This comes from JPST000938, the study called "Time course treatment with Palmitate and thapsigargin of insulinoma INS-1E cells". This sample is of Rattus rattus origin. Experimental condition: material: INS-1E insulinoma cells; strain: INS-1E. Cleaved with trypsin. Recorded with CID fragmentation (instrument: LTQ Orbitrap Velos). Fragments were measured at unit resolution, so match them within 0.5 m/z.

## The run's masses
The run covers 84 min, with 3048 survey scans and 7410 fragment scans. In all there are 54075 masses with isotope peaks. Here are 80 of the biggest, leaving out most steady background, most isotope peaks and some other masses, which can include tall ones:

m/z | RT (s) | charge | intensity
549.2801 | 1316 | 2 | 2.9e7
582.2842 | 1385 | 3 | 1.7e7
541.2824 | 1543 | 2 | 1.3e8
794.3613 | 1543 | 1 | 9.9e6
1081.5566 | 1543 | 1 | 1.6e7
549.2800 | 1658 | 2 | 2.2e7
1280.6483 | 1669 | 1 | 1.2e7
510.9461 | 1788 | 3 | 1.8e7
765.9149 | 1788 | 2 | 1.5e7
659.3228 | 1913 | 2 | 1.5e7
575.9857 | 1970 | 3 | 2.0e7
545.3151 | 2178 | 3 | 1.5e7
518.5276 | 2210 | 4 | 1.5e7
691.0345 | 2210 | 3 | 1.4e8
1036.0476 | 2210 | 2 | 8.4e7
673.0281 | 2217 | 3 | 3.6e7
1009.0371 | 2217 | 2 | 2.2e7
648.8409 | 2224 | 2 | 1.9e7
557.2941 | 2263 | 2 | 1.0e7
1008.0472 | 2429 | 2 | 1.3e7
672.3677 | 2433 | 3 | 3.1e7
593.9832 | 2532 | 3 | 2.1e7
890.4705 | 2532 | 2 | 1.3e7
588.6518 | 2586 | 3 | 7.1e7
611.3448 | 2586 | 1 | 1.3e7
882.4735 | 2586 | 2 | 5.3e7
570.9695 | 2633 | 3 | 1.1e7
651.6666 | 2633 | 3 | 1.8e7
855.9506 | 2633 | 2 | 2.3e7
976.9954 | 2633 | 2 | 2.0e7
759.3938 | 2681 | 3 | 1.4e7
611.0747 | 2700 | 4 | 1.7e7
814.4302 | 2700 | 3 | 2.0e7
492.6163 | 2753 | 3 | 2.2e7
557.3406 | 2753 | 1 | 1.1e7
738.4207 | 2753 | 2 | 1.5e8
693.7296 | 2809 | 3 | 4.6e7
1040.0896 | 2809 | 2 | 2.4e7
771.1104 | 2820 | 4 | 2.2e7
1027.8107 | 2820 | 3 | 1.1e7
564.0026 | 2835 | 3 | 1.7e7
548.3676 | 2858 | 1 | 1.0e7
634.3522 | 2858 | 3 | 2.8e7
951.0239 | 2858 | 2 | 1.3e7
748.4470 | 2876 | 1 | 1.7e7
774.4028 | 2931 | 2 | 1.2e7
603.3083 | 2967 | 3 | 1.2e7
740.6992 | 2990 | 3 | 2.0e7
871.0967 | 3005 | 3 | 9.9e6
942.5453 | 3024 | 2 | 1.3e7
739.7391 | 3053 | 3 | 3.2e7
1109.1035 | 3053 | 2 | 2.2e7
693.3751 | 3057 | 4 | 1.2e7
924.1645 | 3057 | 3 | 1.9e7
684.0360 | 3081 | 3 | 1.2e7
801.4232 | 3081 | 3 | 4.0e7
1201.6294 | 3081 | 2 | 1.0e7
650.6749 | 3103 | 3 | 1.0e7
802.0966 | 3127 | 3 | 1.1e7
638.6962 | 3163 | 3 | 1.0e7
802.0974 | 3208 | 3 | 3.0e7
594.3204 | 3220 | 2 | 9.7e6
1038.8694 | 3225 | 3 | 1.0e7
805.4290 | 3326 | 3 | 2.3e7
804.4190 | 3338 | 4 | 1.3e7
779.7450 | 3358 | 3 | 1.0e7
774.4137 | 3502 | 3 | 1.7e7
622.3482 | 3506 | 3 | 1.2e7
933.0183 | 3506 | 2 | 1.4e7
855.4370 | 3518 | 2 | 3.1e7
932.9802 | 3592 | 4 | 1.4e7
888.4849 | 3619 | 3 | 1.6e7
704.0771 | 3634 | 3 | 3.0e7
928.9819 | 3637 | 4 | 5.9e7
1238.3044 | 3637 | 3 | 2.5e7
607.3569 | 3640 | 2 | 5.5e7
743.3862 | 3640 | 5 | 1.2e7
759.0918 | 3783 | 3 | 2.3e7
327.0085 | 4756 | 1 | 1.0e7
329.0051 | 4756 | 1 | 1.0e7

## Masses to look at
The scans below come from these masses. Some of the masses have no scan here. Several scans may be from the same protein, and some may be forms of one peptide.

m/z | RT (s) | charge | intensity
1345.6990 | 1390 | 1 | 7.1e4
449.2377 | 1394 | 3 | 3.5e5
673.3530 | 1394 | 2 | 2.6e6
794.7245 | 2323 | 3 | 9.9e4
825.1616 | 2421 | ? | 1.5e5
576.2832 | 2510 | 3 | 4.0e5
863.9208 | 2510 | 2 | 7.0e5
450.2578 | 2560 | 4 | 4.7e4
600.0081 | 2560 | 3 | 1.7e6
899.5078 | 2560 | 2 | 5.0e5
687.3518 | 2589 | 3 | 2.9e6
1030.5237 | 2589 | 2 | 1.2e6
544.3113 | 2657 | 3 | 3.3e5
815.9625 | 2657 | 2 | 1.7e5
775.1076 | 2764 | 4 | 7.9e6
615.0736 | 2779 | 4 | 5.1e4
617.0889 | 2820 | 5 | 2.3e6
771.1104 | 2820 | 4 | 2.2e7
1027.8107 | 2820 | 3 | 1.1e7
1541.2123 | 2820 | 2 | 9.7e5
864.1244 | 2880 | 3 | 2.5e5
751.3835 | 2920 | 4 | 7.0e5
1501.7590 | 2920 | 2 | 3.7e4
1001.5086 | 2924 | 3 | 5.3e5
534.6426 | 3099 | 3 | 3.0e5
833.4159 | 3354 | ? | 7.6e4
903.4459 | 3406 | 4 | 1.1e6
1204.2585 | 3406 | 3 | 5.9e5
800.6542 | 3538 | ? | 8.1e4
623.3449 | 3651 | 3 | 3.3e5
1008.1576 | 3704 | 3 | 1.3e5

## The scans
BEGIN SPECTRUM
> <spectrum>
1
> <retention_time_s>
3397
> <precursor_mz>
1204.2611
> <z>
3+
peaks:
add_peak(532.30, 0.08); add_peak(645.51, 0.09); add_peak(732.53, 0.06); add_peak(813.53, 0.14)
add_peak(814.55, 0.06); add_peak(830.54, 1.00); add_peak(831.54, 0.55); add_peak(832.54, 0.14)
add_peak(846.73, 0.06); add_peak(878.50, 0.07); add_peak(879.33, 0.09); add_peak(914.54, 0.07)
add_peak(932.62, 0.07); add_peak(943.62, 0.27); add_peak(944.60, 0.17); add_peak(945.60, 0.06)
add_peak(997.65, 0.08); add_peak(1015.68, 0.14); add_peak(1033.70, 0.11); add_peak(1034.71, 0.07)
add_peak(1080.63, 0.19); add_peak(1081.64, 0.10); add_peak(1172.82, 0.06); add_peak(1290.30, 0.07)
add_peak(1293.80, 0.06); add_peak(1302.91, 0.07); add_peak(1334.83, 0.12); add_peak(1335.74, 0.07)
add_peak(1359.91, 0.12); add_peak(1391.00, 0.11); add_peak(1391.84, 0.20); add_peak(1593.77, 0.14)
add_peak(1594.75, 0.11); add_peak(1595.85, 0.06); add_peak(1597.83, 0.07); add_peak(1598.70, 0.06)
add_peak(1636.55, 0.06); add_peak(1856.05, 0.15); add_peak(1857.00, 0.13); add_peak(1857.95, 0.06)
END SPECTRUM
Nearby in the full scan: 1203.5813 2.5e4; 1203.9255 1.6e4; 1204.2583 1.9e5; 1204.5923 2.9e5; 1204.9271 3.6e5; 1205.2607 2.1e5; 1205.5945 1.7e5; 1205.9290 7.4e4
Leading candidate: [iTRAQ8plex]-LNLSVTTPYNADFDGDEM[Oxidation]NLHLPQSLETR
Reliability: fairly high
From: DNA-directed RNA polymerase subunit (Polr2a, D4A5A6, Rattus norvegicus)
Ions assigned: {"830.54": "y7", "943.62": "y8 +L", "1080.63": "y9 +H", "878.50": "y15 2+", "532.30": "b2 +[iTRAQ8plex]-LN", "645.51": "b3 +L", "732.53": "b4 +S", "932.62": "b6 +VT", "1033.70": "b7 +T", "1293.80": "b9 +PY", "1593.77": "b12 +NAD", "1856.05": "b14 +FD", "1334.83": "b21 2+", "813.53": "b5-H2O", "914.54": "b6-H2O", "1015.68": "b7-H2O", "1391.00": "y24 2+ or b22 2+", "944.60": "y8 isotope", "1034.71": "b7 isotope", "1081.64": "y9 isotope", "1594.75": "b12 isotope", "1857.00": "b14 isotope"}

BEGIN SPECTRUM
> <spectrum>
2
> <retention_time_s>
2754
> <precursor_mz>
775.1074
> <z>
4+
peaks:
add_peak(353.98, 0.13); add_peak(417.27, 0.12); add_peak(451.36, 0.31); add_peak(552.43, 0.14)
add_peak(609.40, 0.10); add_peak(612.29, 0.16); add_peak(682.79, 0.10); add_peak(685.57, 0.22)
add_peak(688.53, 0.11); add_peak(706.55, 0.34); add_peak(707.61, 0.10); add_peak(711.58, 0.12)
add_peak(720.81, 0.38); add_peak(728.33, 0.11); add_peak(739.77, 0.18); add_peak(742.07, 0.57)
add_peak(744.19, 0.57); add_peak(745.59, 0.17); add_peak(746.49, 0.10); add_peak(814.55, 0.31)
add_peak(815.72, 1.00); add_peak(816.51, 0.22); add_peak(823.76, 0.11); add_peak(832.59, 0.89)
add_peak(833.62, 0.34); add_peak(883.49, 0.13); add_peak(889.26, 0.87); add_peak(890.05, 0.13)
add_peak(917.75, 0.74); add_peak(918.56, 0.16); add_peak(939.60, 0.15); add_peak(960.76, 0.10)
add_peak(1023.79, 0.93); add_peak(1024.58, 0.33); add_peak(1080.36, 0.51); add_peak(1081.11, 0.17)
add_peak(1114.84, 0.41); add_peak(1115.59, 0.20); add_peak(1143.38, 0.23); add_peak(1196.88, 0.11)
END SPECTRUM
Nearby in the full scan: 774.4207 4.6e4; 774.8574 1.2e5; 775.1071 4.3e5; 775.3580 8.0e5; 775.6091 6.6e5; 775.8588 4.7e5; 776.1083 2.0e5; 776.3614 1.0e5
Leading candidate: [iTRAQ8plex]-DMHGDSEYNIM[Dioxidation]FGPDIC[Carbamidomethyl]GP[Oxidation]GTK[iTRAQ8plex]
Reliability: very low
From: Calreticulin (Calr, P18418, Rattus norvegicus), if the peptide is right
Ions assigned: {"451.36": "y1 +K[iTRAQ8plex]", "552.43": "y2 +T", "609.40": "y3 +G", "939.60": "y6 +C[Carbamidomethyl]GP[Oxidation]", "688.53": "b3 +[iTRAQ8plex]-DMH", "745.59": "b4 +G", "815.72": "b11 2+", "889.26": "b12 2+ +F", "917.75": "b13 2+ +G", "1023.79": "b15 2+ +PD", "1080.36": "b16 2+ +I", "1196.88": "y19-H2O 2+", "746.49": "b4 isotope"}

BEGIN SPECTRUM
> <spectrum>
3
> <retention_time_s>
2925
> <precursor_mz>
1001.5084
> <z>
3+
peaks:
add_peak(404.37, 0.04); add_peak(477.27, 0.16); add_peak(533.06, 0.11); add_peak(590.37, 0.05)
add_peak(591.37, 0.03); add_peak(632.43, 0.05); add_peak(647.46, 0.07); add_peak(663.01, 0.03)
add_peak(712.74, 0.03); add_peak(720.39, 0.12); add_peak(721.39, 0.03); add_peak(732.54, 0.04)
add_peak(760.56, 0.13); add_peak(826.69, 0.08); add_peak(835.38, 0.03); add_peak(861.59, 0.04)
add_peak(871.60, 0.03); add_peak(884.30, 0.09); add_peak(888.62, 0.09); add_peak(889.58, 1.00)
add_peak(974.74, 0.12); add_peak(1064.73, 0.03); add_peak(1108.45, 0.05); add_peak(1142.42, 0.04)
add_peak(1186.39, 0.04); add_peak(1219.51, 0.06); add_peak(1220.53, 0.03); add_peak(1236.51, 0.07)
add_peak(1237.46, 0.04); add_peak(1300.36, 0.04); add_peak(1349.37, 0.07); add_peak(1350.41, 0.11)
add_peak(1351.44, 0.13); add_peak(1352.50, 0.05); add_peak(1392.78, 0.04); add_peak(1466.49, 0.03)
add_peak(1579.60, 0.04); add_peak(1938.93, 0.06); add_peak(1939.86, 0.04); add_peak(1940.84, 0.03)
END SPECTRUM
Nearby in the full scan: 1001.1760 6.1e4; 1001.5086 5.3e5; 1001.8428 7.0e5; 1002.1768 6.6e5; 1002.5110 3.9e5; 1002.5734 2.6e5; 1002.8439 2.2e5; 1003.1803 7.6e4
Leading candidate: [iTRAQ8plex]-VEVK[iTRAQ8plex]PYVLDDQLC[Carbamidomethyl]DEC[Carbamidomethyl]QGAR
Reliability: high
From: Cytoplasmic polyadenylation element binding protein 4 (Cpeb4, A0A0G2K3Y6, Rattus norvegicus)
Ions assigned: {"720.39": "y6", "835.38": "y7 +D", "1108.45": "y9 +LC[Carbamidomethyl]", "1236.51": "y10 +Q", "1351.44": "y11 +D", "1466.49": "y12 +D", "1579.60": "y13 +L", "1938.93": "y16 +PYV", "1186.39": "y17 2+ +K[iTRAQ8plex]", "1300.36": "y19 2+ +EV", "404.37": "b1 +[iTRAQ8plex]-V", "632.43": "b3 +EV", "1064.73": "b4 +K[iTRAQ8plex]", "533.06": "b4 2+", "663.01": "b6 2+ +PY", "712.74": "b7 2+ +V", "826.69": "b9 2+ +LD", "884.30": "b10 2+ +D", "1142.42": "b14 2+", "1350.41": "b17 2+ +EC[Carbamidomethyl]Q", "1219.51": "y10-NH3", "721.39": "y6 isotope", "1220.53": "y10-NH3 isotope", "1237.46": "y10 isotope", "1352.50": "y11 isotope", "1939.86": "y16 isotope"}

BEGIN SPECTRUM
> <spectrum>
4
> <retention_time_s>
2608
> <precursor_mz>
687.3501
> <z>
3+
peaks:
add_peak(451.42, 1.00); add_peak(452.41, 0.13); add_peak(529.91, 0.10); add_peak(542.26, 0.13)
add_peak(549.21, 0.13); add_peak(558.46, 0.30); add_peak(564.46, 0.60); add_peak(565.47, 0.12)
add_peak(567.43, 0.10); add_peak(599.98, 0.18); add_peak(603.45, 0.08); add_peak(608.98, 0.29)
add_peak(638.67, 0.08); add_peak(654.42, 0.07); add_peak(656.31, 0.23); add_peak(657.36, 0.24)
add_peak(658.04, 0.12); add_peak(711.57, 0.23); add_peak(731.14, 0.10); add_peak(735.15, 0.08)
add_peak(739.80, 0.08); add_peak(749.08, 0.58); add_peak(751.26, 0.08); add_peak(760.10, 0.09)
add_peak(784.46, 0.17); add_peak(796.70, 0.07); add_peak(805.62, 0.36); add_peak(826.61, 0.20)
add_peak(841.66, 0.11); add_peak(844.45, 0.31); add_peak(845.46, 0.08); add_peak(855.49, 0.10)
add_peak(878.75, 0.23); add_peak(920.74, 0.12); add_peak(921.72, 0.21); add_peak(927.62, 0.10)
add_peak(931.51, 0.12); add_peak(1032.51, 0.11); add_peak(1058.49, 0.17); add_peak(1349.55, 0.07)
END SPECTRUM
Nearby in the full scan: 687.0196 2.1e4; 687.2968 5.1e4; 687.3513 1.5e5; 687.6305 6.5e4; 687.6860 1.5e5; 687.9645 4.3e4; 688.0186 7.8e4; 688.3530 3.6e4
Leading candidate: [iTRAQ8plex]-DM[Oxidation]GGYSTTTDFIK[iTRAQ8plex]
Reliability: high
From: Isocitrate dehydrogenase [NAD] subunit beta, mitochondrial (Idh3B, Q68FX0, Rattus norvegicus)
Ions assigned: {"451.42": "y1 +K[iTRAQ8plex]", "564.46": "y2 +I", "711.57": "y3 +F", "826.61": "y4 +D", "927.62": "y5 +T", "844.45": "b5", "931.51": "b6 +S", "1032.51": "b7 +T", "1349.55": "b10 +TTD", "749.08": "b11 2+ +F", "805.62": "b12 2+ +I", "599.98": "y8-H2O 2+", "558.46": "b8-H2O 2+", "739.80": "b11-H2O 2+", "796.70": "b12-H2O 2+", "567.43": "b2 or b8 2+", "608.98": "y8 2+ or b9-H2O 2+", "452.41": "y1 isotope", "845.46": "b5 isotope"}

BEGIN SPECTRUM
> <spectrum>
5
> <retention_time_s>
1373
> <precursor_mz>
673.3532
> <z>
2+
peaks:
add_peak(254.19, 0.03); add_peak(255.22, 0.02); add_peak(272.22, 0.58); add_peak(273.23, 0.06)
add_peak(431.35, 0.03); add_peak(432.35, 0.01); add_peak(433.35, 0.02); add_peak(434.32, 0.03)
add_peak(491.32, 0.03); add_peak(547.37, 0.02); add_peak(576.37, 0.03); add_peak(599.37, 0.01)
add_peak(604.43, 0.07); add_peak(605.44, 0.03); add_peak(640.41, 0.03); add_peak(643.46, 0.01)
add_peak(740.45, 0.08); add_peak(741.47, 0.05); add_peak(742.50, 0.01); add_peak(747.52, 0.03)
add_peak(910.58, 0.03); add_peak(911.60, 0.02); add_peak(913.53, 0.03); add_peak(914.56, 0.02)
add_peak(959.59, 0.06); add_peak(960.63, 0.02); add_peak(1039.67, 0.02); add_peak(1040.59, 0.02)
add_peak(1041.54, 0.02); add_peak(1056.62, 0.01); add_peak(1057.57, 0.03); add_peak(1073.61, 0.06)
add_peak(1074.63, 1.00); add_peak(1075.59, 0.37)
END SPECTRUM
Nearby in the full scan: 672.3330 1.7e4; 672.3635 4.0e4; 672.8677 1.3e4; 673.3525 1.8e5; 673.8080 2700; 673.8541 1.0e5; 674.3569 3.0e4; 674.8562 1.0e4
Leading candidate: [iTRAQ8plex]-QNLSPDDPR
Reliability: high
From: Cystatin E/M (Cst6, A6HZ42, Rattus norvegicus)
Ions assigned: {"272.22": "y2 +PR", "599.37": "y5 +PDD", "913.53": "y8 +NLS", "433.35": "b1 +[iTRAQ8plex]-Q", "547.37": "b2 +N", "747.52": "b4 +LS", "959.59": "b6 +PD", "1074.63": "b7 +D", "254.19": "y2-H2O", "643.46": "b3-NH3", "1056.62": "b7-H2O", "1057.57": "b7-NH3", "914.56": "y8 isotope", "960.63": "b6 isotope", "1075.59": "b7 isotope"}

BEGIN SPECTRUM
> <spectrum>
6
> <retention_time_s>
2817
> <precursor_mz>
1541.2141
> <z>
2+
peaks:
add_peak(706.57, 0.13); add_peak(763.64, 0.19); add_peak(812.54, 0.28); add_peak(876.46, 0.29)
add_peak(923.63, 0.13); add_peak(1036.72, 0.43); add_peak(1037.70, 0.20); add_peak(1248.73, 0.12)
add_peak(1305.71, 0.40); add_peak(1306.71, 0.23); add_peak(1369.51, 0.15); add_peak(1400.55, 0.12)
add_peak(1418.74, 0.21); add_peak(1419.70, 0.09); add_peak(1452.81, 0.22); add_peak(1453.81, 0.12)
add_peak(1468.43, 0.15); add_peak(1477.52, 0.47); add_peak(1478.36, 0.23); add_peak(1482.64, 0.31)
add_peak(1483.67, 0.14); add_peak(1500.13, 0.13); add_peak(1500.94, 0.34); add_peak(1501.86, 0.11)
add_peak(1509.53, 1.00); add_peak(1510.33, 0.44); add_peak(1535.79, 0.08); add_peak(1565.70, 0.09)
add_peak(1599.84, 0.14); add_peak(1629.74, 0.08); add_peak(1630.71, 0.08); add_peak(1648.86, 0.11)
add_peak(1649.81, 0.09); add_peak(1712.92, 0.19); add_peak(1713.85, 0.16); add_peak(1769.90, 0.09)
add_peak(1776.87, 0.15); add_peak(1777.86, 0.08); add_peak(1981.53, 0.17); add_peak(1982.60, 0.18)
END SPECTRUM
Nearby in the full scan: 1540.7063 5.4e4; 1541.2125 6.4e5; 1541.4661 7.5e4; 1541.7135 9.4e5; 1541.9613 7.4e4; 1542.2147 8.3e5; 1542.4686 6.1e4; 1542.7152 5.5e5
Leading candidate: [iTRAQ8plex]-DM[Oxidation]HGDSEYNIM[Oxidation]FGPDIC[Carbamidomethyl]GPGTK[iTRAQ8plex]
Reliability: fairly high
From: Calreticulin (Calr, P18418, Rattus norvegicus)
Ions assigned: {"706.57": "y4", "763.64": "y5 +G", "923.63": "y6 +C[Carbamidomethyl]", "1036.72": "y7 +I", "1248.73": "y9 +PD", "1305.71": "y10 +G", "1452.81": "y11 +F", "1599.84": "y12 +M[Oxidation]", "1712.92": "y13 +I", "876.46": "b5", "1369.51": "b9", "1482.64": "b10 +I", "1629.74": "b11 +M[Oxidation]", "1776.87": "b12 +F", "1037.70": "y7 isotope", "1306.71": "y10 isotope", "1453.81": "y11 isotope", "1483.67": "b10 isotope", "1630.71": "b11 isotope", "1713.85": "y13 isotope", "1777.86": "b12 isotope"}

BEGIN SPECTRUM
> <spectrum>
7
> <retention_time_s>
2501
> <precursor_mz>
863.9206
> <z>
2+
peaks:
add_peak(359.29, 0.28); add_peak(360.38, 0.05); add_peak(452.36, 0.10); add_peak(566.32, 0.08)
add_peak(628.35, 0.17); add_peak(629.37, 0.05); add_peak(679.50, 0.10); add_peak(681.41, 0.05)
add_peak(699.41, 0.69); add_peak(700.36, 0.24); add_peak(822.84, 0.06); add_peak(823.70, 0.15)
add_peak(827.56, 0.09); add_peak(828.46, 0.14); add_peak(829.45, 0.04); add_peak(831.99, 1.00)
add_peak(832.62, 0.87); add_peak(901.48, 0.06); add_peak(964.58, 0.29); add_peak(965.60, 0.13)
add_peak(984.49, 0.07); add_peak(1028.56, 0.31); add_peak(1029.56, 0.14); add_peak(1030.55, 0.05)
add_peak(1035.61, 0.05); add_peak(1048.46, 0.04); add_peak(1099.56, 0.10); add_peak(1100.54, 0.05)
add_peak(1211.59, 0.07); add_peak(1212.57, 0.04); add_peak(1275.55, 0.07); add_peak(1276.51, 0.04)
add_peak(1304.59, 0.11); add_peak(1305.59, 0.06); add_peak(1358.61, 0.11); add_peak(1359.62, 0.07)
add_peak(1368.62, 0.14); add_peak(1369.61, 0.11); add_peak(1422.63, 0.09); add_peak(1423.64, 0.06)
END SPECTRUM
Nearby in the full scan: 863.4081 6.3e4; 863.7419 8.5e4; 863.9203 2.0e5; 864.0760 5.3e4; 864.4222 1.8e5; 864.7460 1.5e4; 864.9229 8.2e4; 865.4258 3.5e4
Leading candidate: [iTRAQ8plex]-FNLM[Oxidation]SDAPGDSPR
Reliability: high
From: Protocadherin 1 (Pcdh1, A0A8I5XVV3, Rattus norvegicus)
Ions assigned: {"359.29": "y3 +SPR", "628.35": "y6 +PGD", "699.41": "y7 +A", "901.48": "y9 +SD", "1048.46": "y10 +M[Oxidation]", "1275.55": "y12 +NL", "452.36": "b1 +[iTRAQ8plex]-F", "566.32": "b2 +N", "679.50": "b3 +L", "1028.56": "b6 +M[Oxidation]SD", "1099.56": "b7 +A", "1368.62": "b10 +PGD", "681.41": "y7-H2O", "360.38": "y3 isotope", "700.36": "y7 isotope", "1029.56": "b6 isotope", "1100.54": "b7 isotope", "1276.51": "y12 isotope", "1369.61": "b10 isotope"}

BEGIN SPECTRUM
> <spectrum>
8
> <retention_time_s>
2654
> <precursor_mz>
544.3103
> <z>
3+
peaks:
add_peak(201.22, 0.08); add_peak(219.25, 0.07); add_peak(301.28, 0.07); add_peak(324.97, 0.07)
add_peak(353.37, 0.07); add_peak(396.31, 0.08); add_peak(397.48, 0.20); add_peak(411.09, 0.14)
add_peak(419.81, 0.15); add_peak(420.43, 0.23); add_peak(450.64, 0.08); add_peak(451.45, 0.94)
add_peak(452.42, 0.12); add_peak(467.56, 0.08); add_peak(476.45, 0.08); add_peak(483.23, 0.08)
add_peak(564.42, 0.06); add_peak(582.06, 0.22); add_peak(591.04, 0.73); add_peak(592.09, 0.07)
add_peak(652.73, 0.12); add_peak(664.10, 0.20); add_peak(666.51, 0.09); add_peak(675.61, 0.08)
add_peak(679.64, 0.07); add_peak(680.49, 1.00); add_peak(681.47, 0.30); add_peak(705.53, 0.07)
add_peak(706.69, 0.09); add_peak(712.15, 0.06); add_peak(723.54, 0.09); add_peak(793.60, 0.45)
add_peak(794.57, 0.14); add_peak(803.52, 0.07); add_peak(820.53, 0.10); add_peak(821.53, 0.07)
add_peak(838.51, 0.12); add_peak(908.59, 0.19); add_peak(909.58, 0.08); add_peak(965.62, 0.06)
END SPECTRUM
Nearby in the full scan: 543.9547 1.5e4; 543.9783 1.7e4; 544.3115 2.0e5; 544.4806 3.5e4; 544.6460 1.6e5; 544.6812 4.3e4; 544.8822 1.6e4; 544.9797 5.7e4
Leading candidate: [iTRAQ8plex]-DLFIDGQSK[iTRAQ8plex]
Reliability: high
From: Neurexin-1 (Nrxn1, Q63372, Rattus norvegicus)
Ions assigned: {"451.45": "y1 +K[iTRAQ8plex]", "666.51": "y3 +QS", "723.54": "y4 +G", "838.51": "y5 +D", "419.81": "y5 2+", "476.45": "y6 2+ +I", "680.49": "b3 +[iTRAQ8plex]-DLF", "793.60": "b4 +I", "397.48": "b4 2+", "908.59": "b5 +D", "965.62": "b6 +G", "483.23": "b6 2+", "591.04": "b8 2+ +QS", "705.53": "y4-H2O", "353.37": "y4-H2O 2+", "820.53": "y5-H2O", "467.56": "y6-H2O 2+", "582.06": "b8-H2O 2+", "452.42": "y1 isotope", "681.47": "b3 isotope", "794.57": "b4 isotope", "909.58": "b5 isotope"}

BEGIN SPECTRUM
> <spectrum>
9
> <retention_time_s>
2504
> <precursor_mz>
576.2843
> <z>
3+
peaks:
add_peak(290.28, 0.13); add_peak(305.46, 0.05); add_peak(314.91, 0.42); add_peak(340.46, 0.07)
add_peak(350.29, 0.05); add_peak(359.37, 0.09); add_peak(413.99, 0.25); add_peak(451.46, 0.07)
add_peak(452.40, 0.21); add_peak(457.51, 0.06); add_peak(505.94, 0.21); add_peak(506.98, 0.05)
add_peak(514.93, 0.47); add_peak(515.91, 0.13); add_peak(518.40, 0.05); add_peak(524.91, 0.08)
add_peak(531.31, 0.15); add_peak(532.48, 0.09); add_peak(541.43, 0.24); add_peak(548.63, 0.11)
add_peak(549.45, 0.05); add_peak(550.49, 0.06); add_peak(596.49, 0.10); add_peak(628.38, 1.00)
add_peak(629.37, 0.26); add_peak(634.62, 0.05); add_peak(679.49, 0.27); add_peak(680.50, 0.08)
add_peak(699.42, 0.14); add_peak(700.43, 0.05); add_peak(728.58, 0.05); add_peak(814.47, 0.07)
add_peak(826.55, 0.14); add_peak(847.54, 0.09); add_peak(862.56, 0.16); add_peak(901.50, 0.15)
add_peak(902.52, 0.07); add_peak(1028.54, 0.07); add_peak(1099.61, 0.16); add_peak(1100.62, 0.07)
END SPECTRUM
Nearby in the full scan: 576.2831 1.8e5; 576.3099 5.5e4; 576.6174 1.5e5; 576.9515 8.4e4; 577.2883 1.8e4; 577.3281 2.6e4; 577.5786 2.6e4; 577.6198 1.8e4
The same neutral mass as scan 7, in a different charge state and at about the same time. The peaks in common include scan 7's b1, b3, b6, b7, y3, y6, y7 and y9.
Leading candidate: [iTRAQ8plex]-FNLM[Oxidation]SDAPGDSPR
Reliability: high
From: Protocadherin 1 (Pcdh1, A0A8I5XVV3, Rattus norvegicus)
Ions assigned: {"359.37": "y3 +SPR", "531.31": "y5 +GD", "628.38": "y6 +P", "314.91": "y6 2+", "699.42": "y7 +A", "350.29": "y7 2+", "814.47": "y8 +D", "901.50": "y9 +S", "451.46": "y9 2+", "524.91": "y10 2+ +M[Oxidation]", "452.40": "b1 +[iTRAQ8plex]-F", "679.49": "b3 +NL", "826.55": "b4 +M[Oxidation]", "413.99": "b4 2+", "1028.54": "b6 +SD", "514.93": "b6 2+", "1099.61": "b7 +A", "550.49": "b7 2+", "728.58": "b11 2+", "505.94": "b6-H2O 2+", "541.43": "b7-H2O 2+", "629.37": "y6 isotope", "680.50": "b3 isotope", "700.43": "y7 isotope", "902.52": "y9 isotope", "1100.62": "b7 isotope"}

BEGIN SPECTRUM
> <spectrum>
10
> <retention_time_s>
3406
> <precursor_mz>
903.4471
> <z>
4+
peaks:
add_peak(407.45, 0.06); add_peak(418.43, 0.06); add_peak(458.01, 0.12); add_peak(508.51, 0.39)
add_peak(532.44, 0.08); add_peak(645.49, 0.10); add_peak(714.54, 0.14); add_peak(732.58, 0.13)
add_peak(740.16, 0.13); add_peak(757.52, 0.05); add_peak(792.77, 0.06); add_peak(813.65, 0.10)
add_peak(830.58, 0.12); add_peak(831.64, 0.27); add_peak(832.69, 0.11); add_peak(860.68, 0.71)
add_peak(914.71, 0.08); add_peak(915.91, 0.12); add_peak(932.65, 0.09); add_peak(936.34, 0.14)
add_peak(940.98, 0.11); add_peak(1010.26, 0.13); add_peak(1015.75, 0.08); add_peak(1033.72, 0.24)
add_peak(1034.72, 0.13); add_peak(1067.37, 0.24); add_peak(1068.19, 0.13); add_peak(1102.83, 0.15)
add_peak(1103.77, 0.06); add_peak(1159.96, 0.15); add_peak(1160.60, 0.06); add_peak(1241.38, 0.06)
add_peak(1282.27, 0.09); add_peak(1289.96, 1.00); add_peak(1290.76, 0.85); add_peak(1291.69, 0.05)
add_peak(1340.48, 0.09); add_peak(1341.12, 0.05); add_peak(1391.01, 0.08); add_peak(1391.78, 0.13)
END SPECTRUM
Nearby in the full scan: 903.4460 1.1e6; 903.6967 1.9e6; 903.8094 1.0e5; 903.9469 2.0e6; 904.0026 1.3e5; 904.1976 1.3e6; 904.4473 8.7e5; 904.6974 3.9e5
Same neutral mass as scan 1, at another charge and at about the same time. Recurring here: scan 1's b2, b3, b4, b6, b7 and y7.
Leading candidate: [iTRAQ8plex]-LNLSVTTPYNADFDGDEM[Oxidation]NLHLPQSLETR
Reliability: high
From: DNA-directed RNA polymerase subunit (Polr2a, D4A5A6, Rattus norvegicus)
Ions assigned: {"830.58": "y7", "792.77": "y13 2+", "936.34": "y16 2+ +DGD", "1067.37": "y18 2+ +DF", "1102.83": "y19 2+ +A", "1159.96": "y20 2+ +N", "1241.38": "y21 2+ +Y", "1289.96": "y22 2+ +P", "1340.48": "y23 2+ +T", "418.43": "b1 +[iTRAQ8plex]-L", "532.44": "b2 +N", "645.49": "b3 +L", "732.58": "b4 +S", "831.64": "b5 +V", "932.65": "b6 +T", "1033.72": "b7 +T", "740.16": "b11 2+", "714.54": "b4-H2O", "813.65": "b5-H2O", "914.71": "b6-H2O", "1015.75": "b7-H2O", "832.69": "b5 isotope", "1034.72": "b7 isotope"}

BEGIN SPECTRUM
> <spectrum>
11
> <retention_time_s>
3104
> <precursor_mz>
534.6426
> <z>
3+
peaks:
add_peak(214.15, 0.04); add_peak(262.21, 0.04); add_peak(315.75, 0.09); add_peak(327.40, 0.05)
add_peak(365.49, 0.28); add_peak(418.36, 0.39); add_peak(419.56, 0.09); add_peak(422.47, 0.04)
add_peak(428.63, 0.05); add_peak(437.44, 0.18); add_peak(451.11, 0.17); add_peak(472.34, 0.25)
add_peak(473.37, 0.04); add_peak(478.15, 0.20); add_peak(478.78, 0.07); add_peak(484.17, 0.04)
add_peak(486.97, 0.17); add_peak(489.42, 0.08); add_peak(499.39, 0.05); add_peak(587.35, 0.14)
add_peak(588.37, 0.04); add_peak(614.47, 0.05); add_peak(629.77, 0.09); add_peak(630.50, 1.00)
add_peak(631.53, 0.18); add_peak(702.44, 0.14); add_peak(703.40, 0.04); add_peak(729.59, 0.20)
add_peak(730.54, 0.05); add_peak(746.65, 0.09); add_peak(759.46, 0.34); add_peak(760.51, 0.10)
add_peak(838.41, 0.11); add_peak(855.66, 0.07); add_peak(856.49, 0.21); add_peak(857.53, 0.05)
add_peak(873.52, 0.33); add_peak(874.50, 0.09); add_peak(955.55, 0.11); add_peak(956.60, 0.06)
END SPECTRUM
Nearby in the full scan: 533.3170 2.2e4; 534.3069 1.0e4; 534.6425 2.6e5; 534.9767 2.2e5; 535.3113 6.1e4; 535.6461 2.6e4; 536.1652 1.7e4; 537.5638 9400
Leading candidate: [iTRAQ8plex]-LVIVNGDDPLSR
Reliability: high
From: DNA-directed RNA polymerase subunit (Polr2a, D4A5A6, Rattus norvegicus)
Ions assigned: {"262.21": "y2 +SR", "472.34": "y4 +PL", "587.35": "y5 +D", "702.44": "y6 +D", "759.46": "y7 +G", "873.52": "y8 +N", "437.44": "y8 2+", "486.97": "y9 2+ +V", "418.36": "b1 +[iTRAQ8plex]-L", "630.50": "b3 +VI", "315.75": "b3 2+", "729.59": "b4 +V", "365.49": "b4 2+", "451.11": "b6 2+ +NG", "614.47": "b9 2+ +DDP", "856.49": "y8-NH3", "955.55": "y9-NH3", "489.42": "a2", "419.56": "b1 isotope", "473.37": "y4 isotope", "588.37": "y5 isotope", "631.53": "b3 isotope", "703.40": "y6 isotope", "730.54": "b4 isotope", "760.51": "y7 isotope", "857.53": "y8-NH3 isotope", "874.50": "y8 isotope", "956.60": "y9-NH3 isotope"}

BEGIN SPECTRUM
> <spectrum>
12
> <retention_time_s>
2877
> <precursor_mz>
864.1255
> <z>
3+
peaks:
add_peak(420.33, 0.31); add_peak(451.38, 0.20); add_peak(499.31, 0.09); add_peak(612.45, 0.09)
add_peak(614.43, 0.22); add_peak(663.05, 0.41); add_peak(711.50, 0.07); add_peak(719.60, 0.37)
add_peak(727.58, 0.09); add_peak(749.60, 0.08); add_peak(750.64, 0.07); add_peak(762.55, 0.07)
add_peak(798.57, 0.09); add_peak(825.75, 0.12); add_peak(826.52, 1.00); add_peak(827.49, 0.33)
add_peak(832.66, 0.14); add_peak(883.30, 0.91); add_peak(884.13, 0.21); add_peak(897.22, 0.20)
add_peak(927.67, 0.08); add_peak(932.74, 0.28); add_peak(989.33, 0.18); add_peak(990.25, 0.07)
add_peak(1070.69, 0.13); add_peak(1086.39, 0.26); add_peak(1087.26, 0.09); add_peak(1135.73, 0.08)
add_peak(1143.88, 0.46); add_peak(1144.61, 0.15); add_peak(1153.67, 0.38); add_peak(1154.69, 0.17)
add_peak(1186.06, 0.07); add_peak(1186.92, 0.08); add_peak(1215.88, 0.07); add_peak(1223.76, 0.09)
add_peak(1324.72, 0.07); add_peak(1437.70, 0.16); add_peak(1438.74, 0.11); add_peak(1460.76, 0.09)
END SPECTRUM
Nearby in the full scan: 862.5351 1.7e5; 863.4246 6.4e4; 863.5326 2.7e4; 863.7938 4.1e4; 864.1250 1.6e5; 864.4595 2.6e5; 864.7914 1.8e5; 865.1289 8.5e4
Leading candidate: [iTRAQ8plex]-DYQDVRNEIPEEALYK[iTRAQ8plex]
Reliability: high
From: Plasma membrane calcium-transporting ATPase 1 (Atp2b1, P11505, Rattus norvegicus)
Ions assigned: {"451.38": "y1 +K[iTRAQ8plex]", "614.43": "y2 +Y", "727.58": "y3 +L", "798.57": "y4 +A", "927.67": "y5 +E", "1153.67": "y7 +PE", "883.30": "y12 2+", "1086.39": "y15 2+ +YQD", "420.33": "b1 +[iTRAQ8plex]-D", "711.50": "b3 +YQ", "826.52": "b4 +D", "1324.72": "b8", "663.05": "b8 2+", "1437.70": "b9 +I", "719.60": "b9 2+", "832.66": "b11 2+ +PE", "897.22": "b12 2+ +E", "932.74": "b13 2+ +A", "989.33": "b14 2+ +L", "1070.69": "b15 2+ +Y", "1135.73": "y7-H2O", "827.49": "b4 isotope", "1154.69": "y7 isotope", "1438.74": "b9 isotope"}

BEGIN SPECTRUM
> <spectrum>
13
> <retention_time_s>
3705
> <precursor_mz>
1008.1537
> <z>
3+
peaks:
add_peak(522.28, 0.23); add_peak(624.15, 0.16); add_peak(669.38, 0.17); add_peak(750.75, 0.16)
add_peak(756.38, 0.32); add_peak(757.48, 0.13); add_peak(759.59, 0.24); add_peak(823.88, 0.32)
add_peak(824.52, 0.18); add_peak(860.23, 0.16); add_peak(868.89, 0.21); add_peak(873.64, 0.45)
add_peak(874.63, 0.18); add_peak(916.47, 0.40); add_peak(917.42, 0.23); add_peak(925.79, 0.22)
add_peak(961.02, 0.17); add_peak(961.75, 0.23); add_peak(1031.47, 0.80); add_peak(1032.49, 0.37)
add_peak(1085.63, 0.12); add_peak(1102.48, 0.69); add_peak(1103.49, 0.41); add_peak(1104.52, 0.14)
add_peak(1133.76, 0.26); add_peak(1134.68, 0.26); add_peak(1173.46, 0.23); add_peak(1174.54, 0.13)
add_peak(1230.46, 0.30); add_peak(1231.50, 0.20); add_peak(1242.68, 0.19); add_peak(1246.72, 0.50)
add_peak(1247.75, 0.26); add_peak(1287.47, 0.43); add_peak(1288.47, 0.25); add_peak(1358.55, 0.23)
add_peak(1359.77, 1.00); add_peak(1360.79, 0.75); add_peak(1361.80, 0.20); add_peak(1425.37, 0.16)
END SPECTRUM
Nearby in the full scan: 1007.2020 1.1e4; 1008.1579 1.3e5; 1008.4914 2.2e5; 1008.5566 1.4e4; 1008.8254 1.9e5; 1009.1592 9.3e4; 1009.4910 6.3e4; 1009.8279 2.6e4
Leading candidate: [iTRAQ8plex]-VIEINPYLLGTM[Oxidation]AGGAADC[Carbamidomethyl]SFW[Dioxidation]ER
Reliability: fairly high
From: Proteasome subunit beta type-5 (Psmb5, P28075, Rattus norvegicus)
Ions assigned: {"522.28": "y3 +W[Dioxidation]ER", "669.38": "y4 +F", "756.38": "y5 +S", "916.47": "y6 +C[Carbamidomethyl]", "1031.47": "y7 +D", "1102.48": "y8 +A", "1173.46": "y9 +A", "1230.46": "y10 +G", "1287.47": "y11 +G", "1358.55": "y12 +A", "759.59": "b4", "873.64": "b5 +N", "1133.76": "b7 +PY", "1246.72": "b8 +L", "624.15": "b8 2+", "1359.77": "b9 +L", "868.89": "b13 2+", "925.79": "b15 2+ +GG", "961.02": "b16 2+ +A", "757.48": "y5 isotope", "874.63": "b5 isotope", "917.42": "y6 isotope", "1032.49": "y7 isotope", "1103.49": "y8 isotope", "1174.54": "y9 isotope", "1231.50": "y10 isotope", "1247.75": "b8 isotope", "1288.47": "y11 isotope", "1360.79": "b9 isotope"}

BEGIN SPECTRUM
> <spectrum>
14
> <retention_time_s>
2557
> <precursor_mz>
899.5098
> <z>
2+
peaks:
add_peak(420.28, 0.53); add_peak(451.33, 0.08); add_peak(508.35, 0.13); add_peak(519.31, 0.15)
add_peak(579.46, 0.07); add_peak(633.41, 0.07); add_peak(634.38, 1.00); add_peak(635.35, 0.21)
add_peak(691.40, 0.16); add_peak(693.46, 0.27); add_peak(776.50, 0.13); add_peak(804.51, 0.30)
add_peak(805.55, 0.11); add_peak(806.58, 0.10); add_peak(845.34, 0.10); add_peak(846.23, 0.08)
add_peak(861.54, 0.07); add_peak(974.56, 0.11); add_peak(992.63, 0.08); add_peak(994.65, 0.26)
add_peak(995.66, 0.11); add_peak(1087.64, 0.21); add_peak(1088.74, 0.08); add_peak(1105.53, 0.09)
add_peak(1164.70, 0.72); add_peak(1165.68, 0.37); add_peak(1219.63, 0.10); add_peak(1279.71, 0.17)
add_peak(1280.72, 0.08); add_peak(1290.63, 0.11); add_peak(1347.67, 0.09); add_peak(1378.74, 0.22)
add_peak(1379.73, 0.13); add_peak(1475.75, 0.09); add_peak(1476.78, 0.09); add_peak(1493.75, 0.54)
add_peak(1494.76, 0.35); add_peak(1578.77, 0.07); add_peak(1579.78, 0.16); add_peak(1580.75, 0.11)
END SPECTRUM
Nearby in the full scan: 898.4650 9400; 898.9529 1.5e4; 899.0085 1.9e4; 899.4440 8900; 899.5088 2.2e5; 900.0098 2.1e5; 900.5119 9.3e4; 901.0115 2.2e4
Leading candidate: [iTRAQ8plex]-DVDGLTSINAGK[iTRAQ8plex]
Reliability: high
From: C-1-tetrahydrofolate synthase, cytoplasmic (Mthfd1, P27653, Rattus norvegicus)
Ions assigned: {"451.33": "y1 +K[iTRAQ8plex]", "508.35": "y2 +G", "579.46": "y3 +A", "693.46": "y4 +N", "994.65": "y7 +TSI", "1164.70": "y9 +GL", "1279.71": "y10 +D", "1378.74": "y11 +V", "420.28": "b1 +[iTRAQ8plex]-D", "519.31": "b2 +V", "634.38": "b3 +D", "691.40": "b4 +G", "804.51": "b5 +L", "992.63": "b7 +TS", "1105.53": "b8 +I", "1219.63": "b9 +N", "1290.63": "b10 +A", "1347.67": "b11 +G", "974.56": "b7-H2O", "1087.64": "b8-H2O", "776.50": "a5", "635.35": "b3 isotope", "805.55": "b5 isotope", "995.66": "y7 isotope", "1088.74": "b8-H2O isotope", "1165.68": "y9 isotope", "1280.72": "y10 isotope", "1379.73": "y11 isotope"}

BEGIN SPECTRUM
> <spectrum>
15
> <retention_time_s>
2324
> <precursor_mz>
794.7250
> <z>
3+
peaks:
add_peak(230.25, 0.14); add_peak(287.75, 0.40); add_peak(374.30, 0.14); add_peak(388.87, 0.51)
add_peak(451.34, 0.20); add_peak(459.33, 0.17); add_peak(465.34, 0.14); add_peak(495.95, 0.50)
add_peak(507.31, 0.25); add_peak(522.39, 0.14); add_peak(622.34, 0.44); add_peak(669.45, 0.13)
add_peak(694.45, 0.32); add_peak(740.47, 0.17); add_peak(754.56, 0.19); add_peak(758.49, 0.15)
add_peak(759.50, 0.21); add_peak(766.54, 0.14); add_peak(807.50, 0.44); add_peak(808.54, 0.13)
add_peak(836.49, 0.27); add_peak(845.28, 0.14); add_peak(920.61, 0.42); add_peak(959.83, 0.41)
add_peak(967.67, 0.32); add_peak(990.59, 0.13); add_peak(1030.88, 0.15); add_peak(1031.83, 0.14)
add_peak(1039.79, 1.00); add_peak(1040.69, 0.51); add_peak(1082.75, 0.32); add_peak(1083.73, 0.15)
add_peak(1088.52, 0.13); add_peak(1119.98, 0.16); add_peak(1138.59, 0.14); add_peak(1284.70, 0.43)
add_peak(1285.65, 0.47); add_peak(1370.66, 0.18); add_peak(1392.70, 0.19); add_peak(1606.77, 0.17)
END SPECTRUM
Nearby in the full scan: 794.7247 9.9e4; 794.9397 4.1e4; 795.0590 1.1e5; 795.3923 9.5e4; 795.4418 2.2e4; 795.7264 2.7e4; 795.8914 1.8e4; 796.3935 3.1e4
Leading candidate: [iTRAQ8plex]-C[Carbamidomethyl]TQIINGSVDVDSDDRQR
Reliability: high
From: ARL14 effector protein (Arl14ep, Q5FVK8, Rattus norvegicus)
Ions assigned: {"459.33": "y3 +RQR", "230.25": "y3 2+", "287.75": "y4 2+ +D", "388.87": "y6 2+ +SD", "990.59": "y8 +VD", "495.95": "y8 2+", "845.28": "y15 2+", "959.83": "y17 2+ +TQ", "465.34": "b1 +[iTRAQ8plex]-C[Carbamidomethyl]", "694.45": "b3 +TQ", "807.50": "b4 +I", "920.61": "b5 +I", "1392.70": "b10", "1606.77": "b12 +VD", "758.49": "y6-H2O", "1088.52": "y9-NH3", "808.54": "b4 isotope"}

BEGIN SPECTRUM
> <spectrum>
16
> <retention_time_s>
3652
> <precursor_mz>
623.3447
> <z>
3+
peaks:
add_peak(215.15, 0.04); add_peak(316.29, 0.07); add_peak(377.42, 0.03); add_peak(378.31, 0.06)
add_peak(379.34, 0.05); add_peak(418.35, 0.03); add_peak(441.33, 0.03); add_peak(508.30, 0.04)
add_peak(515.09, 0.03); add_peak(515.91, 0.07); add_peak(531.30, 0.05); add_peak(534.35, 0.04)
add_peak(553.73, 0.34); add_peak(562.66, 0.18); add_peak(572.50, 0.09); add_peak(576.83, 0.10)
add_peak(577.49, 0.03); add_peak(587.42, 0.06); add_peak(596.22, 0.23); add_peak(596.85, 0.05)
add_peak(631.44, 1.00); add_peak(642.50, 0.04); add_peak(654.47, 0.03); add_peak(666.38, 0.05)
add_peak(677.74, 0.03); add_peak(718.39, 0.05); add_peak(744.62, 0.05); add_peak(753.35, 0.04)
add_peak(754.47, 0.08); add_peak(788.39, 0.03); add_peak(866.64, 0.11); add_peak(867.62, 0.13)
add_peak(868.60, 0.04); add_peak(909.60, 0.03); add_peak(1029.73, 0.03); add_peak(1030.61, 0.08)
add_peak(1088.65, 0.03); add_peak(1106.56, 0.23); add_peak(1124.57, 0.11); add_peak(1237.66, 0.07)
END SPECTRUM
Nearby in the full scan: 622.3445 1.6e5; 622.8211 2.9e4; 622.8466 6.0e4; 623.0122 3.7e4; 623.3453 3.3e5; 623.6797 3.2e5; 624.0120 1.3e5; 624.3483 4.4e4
Leading candidate: [iTRAQ8plex]-LFNDDNTIPFIVR
Reliability: fairly high
From: S1 RNA-binding domain-containing protein 1 (Srbd1, D4A9B0, Rattus norvegicus)
Ions assigned: {"534.35": "y4", "631.44": "y5 +P", "316.29": "y5 2+", "744.62": "y6 +I", "418.35": "b1 +[iTRAQ8plex]-L", "909.60": "b5", "1124.57": "b7 +NT", "562.66": "b7 2+", "1237.66": "b8 +I", "1106.56": "b7-H2O", "553.73": "b7-H2O 2+"}

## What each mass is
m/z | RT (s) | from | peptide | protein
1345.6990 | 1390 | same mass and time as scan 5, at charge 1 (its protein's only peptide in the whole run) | [iTRAQ8plex]-QNLSPDDPR | Cst6 (rests on one peptide)
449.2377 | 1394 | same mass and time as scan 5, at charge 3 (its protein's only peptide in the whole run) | [iTRAQ8plex]-QNLSPDDPR | Cst6 (rests on one peptide)
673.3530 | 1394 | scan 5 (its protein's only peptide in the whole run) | [iTRAQ8plex]-QNLSPDDPR | Cst6 (rests on one peptide)
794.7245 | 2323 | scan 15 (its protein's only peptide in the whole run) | [iTRAQ8plex]-C[Carbamidomethyl]TQIINGSVDVDSDDRQR | Arl14ep (rests on one peptide)
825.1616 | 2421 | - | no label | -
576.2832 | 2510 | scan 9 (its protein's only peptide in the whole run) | [iTRAQ8plex]-FNLM[Oxidation]SDAPGDSPR | Pcdh1 (rests on one peptide)
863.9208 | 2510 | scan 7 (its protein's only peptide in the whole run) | [iTRAQ8plex]-FNLM[Oxidation]SDAPGDSPR | Pcdh1 (rests on one peptide)
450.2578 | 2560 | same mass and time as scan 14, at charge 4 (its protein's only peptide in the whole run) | [iTRAQ8plex]-DVDGLTSINAGK[iTRAQ8plex] | Mthfd1 (rests on one peptide)
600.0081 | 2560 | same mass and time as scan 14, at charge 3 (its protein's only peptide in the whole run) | [iTRAQ8plex]-DVDGLTSINAGK[iTRAQ8plex] | Mthfd1 (rests on one peptide)
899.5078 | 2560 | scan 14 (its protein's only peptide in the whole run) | [iTRAQ8plex]-DVDGLTSINAGK[iTRAQ8plex] | Mthfd1 (rests on one peptide)
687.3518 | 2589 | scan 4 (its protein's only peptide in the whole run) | [iTRAQ8plex]-DM[Oxidation]GGYSTTTDFIK[iTRAQ8plex] | Idh3B (rests on one peptide)
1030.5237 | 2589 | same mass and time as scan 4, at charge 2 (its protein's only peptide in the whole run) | [iTRAQ8plex]-DM[Oxidation]GGYSTTTDFIK[iTRAQ8plex] | Idh3B (rests on one peptide)
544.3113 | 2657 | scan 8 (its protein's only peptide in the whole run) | [iTRAQ8plex]-DLFIDGQSK[iTRAQ8plex] | Nrxn1 (rests on one peptide)
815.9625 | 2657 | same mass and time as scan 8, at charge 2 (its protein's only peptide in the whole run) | [iTRAQ8plex]-DLFIDGQSK[iTRAQ8plex] | Nrxn1 (rests on one peptide)
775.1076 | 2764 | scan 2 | [iTRAQ8plex]-DMHGDSEYNIM[Dioxidation]FGPDIC[Carbamidomethyl]GP[Oxidation]GTK[iTRAQ8plex] (only a guess) | Calr, if the peptide is right
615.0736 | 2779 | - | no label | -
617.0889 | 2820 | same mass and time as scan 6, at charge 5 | [iTRAQ8plex]-DM[Oxidation]HGDSEYNIM[Oxidation]FGPDIC[Carbamidomethyl]GPGTK[iTRAQ8plex] | Calr
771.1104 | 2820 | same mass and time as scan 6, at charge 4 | [iTRAQ8plex]-DM[Oxidation]HGDSEYNIM[Oxidation]FGPDIC[Carbamidomethyl]GPGTK[iTRAQ8plex] | Calr
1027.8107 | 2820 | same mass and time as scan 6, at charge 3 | [iTRAQ8plex]-DM[Oxidation]HGDSEYNIM[Oxidation]FGPDIC[Carbamidomethyl]GPGTK[iTRAQ8plex] | Calr
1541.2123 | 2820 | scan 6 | [iTRAQ8plex]-DM[Oxidation]HGDSEYNIM[Oxidation]FGPDIC[Carbamidomethyl]GPGTK[iTRAQ8plex] | Calr
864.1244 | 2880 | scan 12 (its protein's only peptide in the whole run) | [iTRAQ8plex]-DYQDVRNEIPEEALYK[iTRAQ8plex] | Atp2b1 (rests on one peptide)
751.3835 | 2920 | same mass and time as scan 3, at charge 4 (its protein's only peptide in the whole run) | [iTRAQ8plex]-VEVK[iTRAQ8plex]PYVLDDQLC[Carbamidomethyl]DEC[Carbamidomethyl]QGAR | Cpeb4 (rests on one peptide)
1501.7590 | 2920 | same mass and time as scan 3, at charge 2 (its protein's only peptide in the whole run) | [iTRAQ8plex]-VEVK[iTRAQ8plex]PYVLDDQLC[Carbamidomethyl]DEC[Carbamidomethyl]QGAR | Cpeb4 (rests on one peptide)
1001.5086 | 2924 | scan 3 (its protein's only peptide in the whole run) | [iTRAQ8plex]-VEVK[iTRAQ8plex]PYVLDDQLC[Carbamidomethyl]DEC[Carbamidomethyl]QGAR | Cpeb4 (rests on one peptide)
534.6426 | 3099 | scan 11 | [iTRAQ8plex]-LVIVNGDDPLSR | Polr2a
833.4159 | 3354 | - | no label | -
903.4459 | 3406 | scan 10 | [iTRAQ8plex]-LNLSVTTPYNADFDGDEM[Oxidation]NLHLPQSLETR | Polr2a
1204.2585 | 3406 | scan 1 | [iTRAQ8plex]-LNLSVTTPYNADFDGDEM[Oxidation]NLHLPQSLETR | Polr2a
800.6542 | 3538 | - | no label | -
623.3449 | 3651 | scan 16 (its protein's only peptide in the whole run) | [iTRAQ8plex]-LFNDDNTIPFIVR | Srbd1 (rests on one peptide)
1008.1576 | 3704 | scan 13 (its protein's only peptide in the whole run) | [iTRAQ8plex]-VIEINPYLLGTM[Oxidation]AGGAADC[Carbamidomethyl]SFW[Dioxidation]ER | Psmb5 (rests on one peptide)

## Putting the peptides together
- Scans 1, 10 and 11: 2 peptides of DNA-directed RNA polymerase subunit (Polr2a, D4A5A6, Rattus norvegicus). These scans cover residues 484-512 and 1020-1031 of its 1970 residues.